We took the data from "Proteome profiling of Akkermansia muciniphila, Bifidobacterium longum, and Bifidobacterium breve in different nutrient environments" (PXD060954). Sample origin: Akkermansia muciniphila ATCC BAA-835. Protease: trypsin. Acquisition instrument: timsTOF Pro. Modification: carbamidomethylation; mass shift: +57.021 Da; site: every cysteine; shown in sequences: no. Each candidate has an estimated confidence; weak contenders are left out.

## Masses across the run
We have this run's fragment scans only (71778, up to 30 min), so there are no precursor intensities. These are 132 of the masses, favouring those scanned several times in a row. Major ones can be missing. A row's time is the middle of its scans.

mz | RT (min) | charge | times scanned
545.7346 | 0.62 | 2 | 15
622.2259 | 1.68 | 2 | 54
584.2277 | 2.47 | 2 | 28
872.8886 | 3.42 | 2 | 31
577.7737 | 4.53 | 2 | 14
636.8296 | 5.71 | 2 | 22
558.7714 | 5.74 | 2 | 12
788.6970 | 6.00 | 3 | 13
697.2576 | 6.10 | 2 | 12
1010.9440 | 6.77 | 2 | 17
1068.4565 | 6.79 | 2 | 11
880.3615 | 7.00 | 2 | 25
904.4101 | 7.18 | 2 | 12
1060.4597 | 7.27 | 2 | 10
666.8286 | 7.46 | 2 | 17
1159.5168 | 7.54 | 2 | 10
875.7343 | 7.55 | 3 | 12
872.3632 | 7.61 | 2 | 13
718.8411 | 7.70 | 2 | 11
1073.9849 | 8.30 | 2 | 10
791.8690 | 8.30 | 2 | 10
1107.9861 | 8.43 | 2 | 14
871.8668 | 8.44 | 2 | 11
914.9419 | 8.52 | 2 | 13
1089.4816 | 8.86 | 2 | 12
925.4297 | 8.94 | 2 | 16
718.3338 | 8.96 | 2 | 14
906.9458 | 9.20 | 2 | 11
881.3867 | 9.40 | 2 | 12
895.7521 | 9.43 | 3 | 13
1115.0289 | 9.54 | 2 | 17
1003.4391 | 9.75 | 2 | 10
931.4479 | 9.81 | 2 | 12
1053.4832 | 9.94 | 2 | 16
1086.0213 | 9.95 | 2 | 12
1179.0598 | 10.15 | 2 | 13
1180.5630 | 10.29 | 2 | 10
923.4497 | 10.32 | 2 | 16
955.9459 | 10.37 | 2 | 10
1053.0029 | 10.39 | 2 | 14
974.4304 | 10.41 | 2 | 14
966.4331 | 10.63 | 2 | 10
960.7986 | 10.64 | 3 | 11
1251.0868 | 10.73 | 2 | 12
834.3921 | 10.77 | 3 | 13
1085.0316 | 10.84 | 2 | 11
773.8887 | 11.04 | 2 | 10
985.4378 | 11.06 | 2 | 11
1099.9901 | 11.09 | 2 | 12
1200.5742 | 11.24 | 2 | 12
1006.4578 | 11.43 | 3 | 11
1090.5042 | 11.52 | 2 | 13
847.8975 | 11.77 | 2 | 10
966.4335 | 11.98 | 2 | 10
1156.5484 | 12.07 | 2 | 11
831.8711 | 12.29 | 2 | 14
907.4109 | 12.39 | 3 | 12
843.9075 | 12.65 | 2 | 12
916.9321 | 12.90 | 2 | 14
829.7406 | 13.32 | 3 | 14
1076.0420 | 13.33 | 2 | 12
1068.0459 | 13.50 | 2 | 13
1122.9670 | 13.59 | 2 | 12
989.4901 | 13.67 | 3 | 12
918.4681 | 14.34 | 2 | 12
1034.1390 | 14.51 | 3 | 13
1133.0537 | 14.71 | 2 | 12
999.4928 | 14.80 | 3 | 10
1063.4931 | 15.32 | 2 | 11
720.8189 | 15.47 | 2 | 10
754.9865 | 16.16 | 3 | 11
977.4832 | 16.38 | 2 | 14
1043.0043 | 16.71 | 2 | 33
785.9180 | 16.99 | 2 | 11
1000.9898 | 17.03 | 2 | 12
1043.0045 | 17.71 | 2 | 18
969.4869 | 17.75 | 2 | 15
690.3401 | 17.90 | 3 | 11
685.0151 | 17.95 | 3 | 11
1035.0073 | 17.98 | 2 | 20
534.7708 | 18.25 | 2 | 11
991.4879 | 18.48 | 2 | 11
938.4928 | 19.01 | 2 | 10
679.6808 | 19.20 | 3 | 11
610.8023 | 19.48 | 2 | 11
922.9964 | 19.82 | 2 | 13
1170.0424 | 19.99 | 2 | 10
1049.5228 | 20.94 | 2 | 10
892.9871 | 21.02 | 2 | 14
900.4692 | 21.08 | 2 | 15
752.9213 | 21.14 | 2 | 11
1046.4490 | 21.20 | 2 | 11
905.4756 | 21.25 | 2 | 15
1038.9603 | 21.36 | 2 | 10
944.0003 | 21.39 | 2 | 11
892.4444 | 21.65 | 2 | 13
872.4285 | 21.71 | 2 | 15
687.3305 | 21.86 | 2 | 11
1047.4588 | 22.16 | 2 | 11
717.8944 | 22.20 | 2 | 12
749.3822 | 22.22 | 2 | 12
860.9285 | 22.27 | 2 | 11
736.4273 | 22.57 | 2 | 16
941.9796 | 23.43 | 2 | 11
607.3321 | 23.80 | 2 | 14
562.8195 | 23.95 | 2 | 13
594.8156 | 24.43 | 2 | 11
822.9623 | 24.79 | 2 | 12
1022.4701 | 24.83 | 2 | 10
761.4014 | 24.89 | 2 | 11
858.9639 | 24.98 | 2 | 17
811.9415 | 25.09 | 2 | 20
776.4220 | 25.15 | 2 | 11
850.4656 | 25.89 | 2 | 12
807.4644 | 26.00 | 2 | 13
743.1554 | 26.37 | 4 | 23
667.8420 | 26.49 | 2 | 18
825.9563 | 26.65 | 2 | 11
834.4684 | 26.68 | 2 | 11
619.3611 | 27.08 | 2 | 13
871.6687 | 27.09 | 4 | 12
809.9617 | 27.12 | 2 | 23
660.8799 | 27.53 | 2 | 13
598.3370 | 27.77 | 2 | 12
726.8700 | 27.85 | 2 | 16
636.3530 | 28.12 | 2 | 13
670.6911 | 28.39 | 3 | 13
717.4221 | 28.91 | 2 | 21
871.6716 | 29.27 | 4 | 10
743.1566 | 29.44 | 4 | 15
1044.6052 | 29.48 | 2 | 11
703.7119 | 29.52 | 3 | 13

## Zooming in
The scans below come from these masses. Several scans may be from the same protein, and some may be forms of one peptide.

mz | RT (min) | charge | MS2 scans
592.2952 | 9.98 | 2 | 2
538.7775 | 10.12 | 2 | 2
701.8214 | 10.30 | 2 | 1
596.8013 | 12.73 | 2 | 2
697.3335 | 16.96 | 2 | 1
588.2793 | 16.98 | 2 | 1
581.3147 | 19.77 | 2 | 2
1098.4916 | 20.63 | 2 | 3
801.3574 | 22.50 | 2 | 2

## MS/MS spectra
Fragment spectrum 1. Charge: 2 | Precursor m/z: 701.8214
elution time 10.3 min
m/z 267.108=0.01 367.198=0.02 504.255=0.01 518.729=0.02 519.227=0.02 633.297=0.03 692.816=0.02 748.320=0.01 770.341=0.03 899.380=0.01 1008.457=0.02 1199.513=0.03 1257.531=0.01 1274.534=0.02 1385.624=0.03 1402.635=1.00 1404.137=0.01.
Interpretation: HEQFLDEHYGK (prob. 90%)
Peak assignments:
ion	m/z
b2	267.108
y3	367.198
y4	504.255
b8++	518.729
b8++ isotope	519.227
y5	633.297
p-H2O++	692.816
y6	748.320
b6	770.341
b7	899.380
b9	1199.513
p	1402.635

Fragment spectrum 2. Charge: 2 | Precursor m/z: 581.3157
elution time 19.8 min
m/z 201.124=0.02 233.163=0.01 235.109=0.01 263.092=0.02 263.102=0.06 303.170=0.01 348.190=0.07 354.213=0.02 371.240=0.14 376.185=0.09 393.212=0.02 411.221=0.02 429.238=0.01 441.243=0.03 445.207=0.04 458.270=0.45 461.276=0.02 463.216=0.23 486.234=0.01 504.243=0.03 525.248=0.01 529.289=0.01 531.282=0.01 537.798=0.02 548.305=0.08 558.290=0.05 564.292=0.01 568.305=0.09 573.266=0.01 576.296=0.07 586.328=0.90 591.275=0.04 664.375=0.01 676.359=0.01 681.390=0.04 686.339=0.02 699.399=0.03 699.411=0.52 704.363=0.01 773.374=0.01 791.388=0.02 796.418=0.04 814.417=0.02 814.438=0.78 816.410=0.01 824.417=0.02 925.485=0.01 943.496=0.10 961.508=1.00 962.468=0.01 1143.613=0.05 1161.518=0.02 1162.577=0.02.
Interpretation: SLFDIQSPVR (prob. 99%)
Peak assignments:
ion	m/z
b2	201.124
FD internal	263.102
b3	348.190
y3-NH3	354.213
y3	371.240
LFD internal	376.185
y4-NH3	441.243
b4-H2O	445.207
y4	458.270
b4	463.216
FDIQ internal	504.243
y9-NH3++	529.289
y9++	537.798
a5	548.305
b5-H2O	558.290
b5	576.296
y5	586.328
a6	676.359
y6	699.411
b6	704.363
b7-H2O	773.374
b7	791.388
y7	814.438
y8-H2O	943.496
y8	961.508

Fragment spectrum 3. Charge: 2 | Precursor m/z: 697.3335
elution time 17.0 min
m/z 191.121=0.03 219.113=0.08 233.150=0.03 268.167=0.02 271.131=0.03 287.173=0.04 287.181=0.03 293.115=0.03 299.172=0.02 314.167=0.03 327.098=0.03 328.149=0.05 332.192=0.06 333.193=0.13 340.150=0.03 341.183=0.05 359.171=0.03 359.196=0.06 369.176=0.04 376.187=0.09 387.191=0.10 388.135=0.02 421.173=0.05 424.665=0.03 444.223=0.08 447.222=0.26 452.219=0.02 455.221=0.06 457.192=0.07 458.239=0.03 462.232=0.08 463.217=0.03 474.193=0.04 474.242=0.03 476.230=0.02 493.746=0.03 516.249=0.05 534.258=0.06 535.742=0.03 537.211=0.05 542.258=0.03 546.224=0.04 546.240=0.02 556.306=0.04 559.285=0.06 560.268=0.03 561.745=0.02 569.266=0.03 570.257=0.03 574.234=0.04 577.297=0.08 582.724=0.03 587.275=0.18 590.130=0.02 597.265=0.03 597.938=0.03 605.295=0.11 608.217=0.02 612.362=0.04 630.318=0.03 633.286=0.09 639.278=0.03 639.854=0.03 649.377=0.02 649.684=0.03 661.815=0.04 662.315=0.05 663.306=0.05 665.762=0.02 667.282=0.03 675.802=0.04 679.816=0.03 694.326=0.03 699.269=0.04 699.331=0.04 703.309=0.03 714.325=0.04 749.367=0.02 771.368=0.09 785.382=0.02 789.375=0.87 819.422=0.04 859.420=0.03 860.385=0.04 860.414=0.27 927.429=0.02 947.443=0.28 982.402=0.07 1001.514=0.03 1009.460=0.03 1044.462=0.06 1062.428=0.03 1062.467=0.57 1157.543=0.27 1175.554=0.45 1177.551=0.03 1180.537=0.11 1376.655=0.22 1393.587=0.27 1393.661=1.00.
Interpretation: AFIDSAPTEEWK (prob. 99%)
Peak assignments:
ion	m/z
a2	191.121
b2	219.113
PTE internal	328.149
b3	332.192
y2	333.193
FID internal	376.187
y3-H2O	444.223
b4	447.222
PTEE internal	457.192
y3	462.232
FIDS internal	463.217
b5-H2O	516.249
b5	534.258
a6	577.297
b6-H2O	587.275
b6	605.295
y11++	661.815
y11++ isotope	662.315
y6-H2O	771.368
b8-H2O	785.382
y6	789.375
y7	860.414
y8	947.443
y9-H2O	1044.462
y9	1062.467
y10-H2O	1157.543
y10	1175.554
p	1393.661

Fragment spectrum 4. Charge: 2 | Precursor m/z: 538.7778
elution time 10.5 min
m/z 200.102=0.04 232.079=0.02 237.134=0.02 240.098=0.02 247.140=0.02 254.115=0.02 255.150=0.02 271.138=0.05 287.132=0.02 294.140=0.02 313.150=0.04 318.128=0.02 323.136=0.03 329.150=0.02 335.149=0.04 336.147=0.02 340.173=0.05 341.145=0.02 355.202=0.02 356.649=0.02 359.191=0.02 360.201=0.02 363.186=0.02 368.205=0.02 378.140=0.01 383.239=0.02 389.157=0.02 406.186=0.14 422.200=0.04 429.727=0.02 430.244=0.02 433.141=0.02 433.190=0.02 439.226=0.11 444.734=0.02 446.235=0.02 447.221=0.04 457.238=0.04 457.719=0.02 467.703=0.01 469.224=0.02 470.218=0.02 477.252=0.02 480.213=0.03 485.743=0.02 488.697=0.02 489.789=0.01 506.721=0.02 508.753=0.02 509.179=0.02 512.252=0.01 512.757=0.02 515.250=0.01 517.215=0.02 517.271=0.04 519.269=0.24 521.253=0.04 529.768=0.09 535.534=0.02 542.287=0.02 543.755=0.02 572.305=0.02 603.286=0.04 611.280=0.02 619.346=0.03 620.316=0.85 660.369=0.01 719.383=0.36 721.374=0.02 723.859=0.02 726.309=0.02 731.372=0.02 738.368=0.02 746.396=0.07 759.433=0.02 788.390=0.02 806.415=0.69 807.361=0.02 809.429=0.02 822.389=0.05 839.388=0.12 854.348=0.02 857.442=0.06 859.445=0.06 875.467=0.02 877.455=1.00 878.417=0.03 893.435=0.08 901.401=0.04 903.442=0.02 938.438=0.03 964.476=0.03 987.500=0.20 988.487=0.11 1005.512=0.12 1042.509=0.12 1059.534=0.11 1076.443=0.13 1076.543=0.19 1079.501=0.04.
Interpretation: AQASVTLACR (prob. 99%)
Peak assignments:
ion	m/z
b2	200.102
b3-NH3	254.115
b3	271.138
QAS internal	287.132
y2	335.149
b4-NH3	341.145
ASVT internal	359.191
y6++	360.201
y3-NH3	389.157
y3	406.186
y8++	439.226
b5	457.238
y4	519.269
p-H2O++	529.768
y5-NH3	603.286
y5	620.316
y6	719.383
y7	806.415
y8-H2O	859.445
y8	877.455
y9-H2O	987.500
y9-NH3	988.487
y9	1005.512
p	1076.543

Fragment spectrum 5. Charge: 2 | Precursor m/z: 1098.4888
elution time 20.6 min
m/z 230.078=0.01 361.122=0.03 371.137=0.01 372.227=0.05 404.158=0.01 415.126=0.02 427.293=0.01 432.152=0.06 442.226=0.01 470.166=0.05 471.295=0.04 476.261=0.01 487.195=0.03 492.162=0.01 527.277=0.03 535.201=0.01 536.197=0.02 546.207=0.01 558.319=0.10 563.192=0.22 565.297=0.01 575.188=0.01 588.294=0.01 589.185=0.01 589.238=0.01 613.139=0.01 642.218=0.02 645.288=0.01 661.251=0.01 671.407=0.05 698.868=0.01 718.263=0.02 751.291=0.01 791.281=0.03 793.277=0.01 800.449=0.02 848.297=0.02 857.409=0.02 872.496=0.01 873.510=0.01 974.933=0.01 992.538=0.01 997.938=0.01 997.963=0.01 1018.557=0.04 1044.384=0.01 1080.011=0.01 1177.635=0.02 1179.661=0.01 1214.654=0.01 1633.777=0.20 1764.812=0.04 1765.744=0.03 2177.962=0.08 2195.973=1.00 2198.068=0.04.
Interpretation: AMDNMPMGDGSAFAEISVGPAK (prob. 90%)
Peak assignments:
ion	m/z
y4	372.227
a4	404.158
b4-NH3	415.126
b4	432.152
y5	471.295
a5	535.201
y6	558.319
b5	563.192
y7	671.407
b7	791.281
y8	800.449
b8	848.297
y10	1018.557
y17	1633.777
y18	1764.812
p	2195.973

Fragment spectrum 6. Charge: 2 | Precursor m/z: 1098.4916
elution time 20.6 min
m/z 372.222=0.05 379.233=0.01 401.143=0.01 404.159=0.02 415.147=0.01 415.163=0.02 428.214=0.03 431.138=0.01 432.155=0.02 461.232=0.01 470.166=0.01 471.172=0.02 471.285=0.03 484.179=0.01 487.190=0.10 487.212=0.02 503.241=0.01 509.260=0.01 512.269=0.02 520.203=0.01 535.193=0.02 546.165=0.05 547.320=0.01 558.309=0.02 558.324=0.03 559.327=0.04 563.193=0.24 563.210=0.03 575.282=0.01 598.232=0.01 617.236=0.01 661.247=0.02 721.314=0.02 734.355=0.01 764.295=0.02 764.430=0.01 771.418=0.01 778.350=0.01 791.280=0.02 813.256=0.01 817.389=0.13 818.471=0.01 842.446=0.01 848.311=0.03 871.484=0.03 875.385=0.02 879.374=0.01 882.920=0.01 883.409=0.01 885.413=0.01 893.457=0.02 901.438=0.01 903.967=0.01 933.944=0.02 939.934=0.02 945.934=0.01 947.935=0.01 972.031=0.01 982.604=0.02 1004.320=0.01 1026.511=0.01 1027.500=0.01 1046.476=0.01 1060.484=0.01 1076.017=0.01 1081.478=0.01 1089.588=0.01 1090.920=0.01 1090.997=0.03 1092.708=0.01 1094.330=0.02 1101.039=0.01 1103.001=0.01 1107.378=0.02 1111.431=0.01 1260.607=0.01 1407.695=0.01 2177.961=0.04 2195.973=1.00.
Same precursor as scan 5 and at about the same time. The peaks in common include scan 5's b4, b5, b7, b8, y4, y5 and y6.
Interpretation: AMDNMPMGDGSAFAEISVGPAK (prob. 90%)
Peak assignments:
ion	m/z
y4	372.222
a4	404.159
b4	432.155
y5	471.285
a5	535.193
b5-NH3	546.165
y6	558.324
b5	563.193
b7	791.280
y17++	817.389
b8	848.311
y9	871.484
y18++	882.920
y19++	939.934
y11	1089.588
b11	1107.378
p	2195.973

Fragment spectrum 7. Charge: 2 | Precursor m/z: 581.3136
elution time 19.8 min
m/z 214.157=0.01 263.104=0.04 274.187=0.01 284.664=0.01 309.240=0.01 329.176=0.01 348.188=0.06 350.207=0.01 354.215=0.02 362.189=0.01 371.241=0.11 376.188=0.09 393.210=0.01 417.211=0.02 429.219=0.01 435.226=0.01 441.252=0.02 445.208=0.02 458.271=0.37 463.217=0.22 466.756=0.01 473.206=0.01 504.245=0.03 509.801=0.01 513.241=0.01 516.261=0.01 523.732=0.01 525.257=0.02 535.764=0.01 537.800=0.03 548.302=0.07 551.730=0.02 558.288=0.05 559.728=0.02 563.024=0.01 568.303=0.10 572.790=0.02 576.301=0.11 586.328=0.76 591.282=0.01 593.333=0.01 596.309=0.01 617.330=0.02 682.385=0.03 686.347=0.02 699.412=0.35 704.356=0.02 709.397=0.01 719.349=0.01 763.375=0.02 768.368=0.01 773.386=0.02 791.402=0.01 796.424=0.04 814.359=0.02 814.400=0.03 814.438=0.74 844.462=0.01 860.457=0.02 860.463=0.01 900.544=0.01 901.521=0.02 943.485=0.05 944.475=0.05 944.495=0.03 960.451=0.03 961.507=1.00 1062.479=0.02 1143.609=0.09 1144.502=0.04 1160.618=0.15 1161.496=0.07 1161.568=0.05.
Same precursor as scan 2 and at about the same time. Shared peaks include that scan's b6, y3, y4, y5, y6, y7, y8 and y9++.
Interpretation: SLFDIQSPVR (prob. 99%)
Peak assignments:
ion	m/z
y2	274.187
y5-H2O++	284.664
b3	348.188
y6++	350.207
y3-NH3	354.215
y3	371.241
LFD internal	376.188
b4-H2O	445.208
y4	458.271
b4	463.217
FDIQ internal	504.245
y9++	537.800
a5	548.302
b5-H2O	558.288
b5	576.301
y5	586.328
y6-NH3	682.385
b6-H2O	686.347
y6	699.412
b6	704.356
b7-H2O	773.386
y7-H2O	796.424
y7	814.438
y8-NH3	944.475
y8	961.507

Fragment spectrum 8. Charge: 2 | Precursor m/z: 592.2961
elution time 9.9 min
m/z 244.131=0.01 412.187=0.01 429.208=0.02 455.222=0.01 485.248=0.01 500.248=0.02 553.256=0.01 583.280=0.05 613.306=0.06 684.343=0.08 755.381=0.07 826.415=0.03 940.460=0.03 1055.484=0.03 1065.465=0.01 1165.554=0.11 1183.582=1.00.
Interpretation: KDNAAAGAFYR (prob. 99%)
Peak assignments:
ion	m/z
b2	244.131
b4	429.208
y3	485.248
b5	500.248
y5	613.306
y6	684.343
y7	755.381
y8	826.415
y9	940.460
y10	1055.484
p	1183.582

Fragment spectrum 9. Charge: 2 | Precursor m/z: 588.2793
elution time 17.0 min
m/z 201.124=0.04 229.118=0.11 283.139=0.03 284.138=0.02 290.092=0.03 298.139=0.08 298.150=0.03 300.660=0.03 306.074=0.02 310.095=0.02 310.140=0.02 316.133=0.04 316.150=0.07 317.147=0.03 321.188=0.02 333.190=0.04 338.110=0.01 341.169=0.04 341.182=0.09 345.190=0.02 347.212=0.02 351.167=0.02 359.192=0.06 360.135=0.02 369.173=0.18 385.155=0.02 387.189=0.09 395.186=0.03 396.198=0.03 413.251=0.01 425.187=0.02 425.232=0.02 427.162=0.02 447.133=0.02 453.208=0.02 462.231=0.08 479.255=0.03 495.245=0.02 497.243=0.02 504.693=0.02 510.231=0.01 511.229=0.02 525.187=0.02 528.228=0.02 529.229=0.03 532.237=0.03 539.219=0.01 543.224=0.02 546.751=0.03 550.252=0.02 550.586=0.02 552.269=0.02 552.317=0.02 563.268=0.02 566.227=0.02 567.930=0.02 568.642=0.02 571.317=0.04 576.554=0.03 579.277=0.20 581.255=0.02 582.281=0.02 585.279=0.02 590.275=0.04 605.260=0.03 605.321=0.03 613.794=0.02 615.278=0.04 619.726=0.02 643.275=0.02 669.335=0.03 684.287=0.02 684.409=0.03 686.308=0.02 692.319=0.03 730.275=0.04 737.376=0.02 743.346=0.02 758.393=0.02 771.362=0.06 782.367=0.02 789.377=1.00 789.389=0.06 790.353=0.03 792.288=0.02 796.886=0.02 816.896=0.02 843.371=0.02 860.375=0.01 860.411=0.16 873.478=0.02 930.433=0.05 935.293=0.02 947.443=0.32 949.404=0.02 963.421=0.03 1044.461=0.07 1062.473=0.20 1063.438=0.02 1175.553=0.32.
Relative to scan 3, the neutral mass is about 218.11 Da lighter. Shared peaks include that scan's y2, y3, y6, y7, y8 and y9. Moved by the same mass: that scan's b4 to 229.118 (b2 here), b5 to 316.150 (b3 here), b6 to 387.189 (b4 here).
Interpretation: IDSAPTEEWK (prob. 99%)
Peak assignments:
ion	m/z
a2	201.124
b2	229.118
b3-H2O	298.139
b3	316.150
y2	333.190
a4	359.192
b4-H2O	369.173
b4	387.189
y6++	395.186
y3	462.231
p-H2O++	579.277
b6	585.279
y5	692.319
y6-H2O	771.362
y6	789.377
b8	843.371
y7	860.411
y8-NH3	930.433
y8	947.443
y9-H2O	1044.461
y9	1062.473
p	1175.553

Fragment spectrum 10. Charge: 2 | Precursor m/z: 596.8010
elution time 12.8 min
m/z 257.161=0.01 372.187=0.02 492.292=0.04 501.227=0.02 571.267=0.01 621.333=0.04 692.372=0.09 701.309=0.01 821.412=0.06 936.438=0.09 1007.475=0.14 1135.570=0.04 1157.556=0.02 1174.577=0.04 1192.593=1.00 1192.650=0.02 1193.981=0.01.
Interpretation: GKADEAEGLFR (prob. 99%)
Peak assignments:
ion	m/z
b3	257.161
b4	372.187
y4	492.292
b5	501.227
y5	621.333
y6	692.372
b7	701.309
y7	821.412
y8	936.438
y9	1007.475
y10	1135.570
p	1192.593

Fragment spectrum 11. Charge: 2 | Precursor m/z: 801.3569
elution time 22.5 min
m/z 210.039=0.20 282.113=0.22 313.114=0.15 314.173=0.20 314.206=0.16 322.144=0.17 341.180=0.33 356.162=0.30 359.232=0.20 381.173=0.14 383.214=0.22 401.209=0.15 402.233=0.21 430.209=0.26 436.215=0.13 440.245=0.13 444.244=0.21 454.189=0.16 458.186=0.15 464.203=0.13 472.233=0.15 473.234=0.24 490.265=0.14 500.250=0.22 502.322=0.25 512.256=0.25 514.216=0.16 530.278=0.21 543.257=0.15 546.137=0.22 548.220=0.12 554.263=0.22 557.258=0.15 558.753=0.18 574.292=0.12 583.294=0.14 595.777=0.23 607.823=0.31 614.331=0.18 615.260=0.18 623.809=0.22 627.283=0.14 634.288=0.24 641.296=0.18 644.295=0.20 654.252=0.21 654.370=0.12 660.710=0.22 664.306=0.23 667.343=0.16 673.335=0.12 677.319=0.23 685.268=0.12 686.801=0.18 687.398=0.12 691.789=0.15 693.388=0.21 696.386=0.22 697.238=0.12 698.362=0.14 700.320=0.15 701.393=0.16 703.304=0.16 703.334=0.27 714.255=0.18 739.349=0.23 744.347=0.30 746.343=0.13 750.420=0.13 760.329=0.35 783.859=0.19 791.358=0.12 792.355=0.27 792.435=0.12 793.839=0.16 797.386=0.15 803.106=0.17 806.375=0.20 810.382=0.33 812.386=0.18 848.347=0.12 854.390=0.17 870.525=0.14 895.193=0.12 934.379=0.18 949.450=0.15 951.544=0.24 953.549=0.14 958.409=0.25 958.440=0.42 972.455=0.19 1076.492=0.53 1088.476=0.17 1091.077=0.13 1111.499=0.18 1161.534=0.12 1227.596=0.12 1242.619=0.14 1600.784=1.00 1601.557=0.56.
Interpretation: SVVDAGDPTFSGFATM (prob. 45%)
Peak assignments:
ion	m/z
y3	322.144
b4	401.209
a5	444.244
b5	472.233
b7	644.295
y7	760.329
p-H2O++	792.355
y9	958.440
b11	1076.492

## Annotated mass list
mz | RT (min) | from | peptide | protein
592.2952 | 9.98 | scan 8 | KDNAAAGAFYR | Ancillary SecYEG translocon subunit/Cell division coordinator CpoB TPR domain-containing protein (B2UQZ7)
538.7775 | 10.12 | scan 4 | AQASVTLACR | Ancillary SecYEG translocon subunit/Cell division coordinator CpoB TPR domain-containing protein (B2UQZ7)
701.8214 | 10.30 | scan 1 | HEQFLDEHYGK | Ancillary SecYEG translocon subunit/Cell division coordinator CpoB TPR domain-containing protein (B2UQZ7)
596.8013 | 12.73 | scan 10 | GKADEAEGLFR | Ancillary SecYEG translocon subunit/Cell division coordinator CpoB TPR domain-containing protein (B2UQZ7)
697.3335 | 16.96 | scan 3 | AFIDSAPTEEWK | Ancillary SecYEG translocon subunit/Cell division coordinator CpoB TPR domain-containing protein (B2UQZ7)
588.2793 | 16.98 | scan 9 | IDSAPTEEWK | Ancillary SecYEG translocon subunit/Cell division coordinator CpoB TPR domain-containing protein (B2UQZ7)
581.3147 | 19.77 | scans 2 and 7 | SLFDIQSPVR | Ancillary SecYEG translocon subunit/Cell division coordinator CpoB TPR domain-containing protein (B2UQZ7)
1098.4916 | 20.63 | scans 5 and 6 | AMDNMPMGDGSAFAEISVGPAK | Ancillary SecYEG translocon subunit/Cell division coordinator CpoB TPR domain-containing protein (B2UQZ7)
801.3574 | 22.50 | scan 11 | SVVDAGDPTFSGFATM (only a guess) | Ancillary SecYEG translocon subunit/Cell division coordinator CpoB TPR domain-containing protein (B2UQZ7), if the peptide is right

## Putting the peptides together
- Scans 1, 2, 3, 4, 5, 6, 7, 8, 9 and 10: 8 peptides of Ancillary SecYEG translocon subunit/Cell division coordinator CpoB TPR domain-containing protein (Amuc_1056, B2UQZ7). These scans cover residues 9-41, 133-154, 159-169, 195-205 and 228-237 of its 245 residues. Scan 11 may belong here too.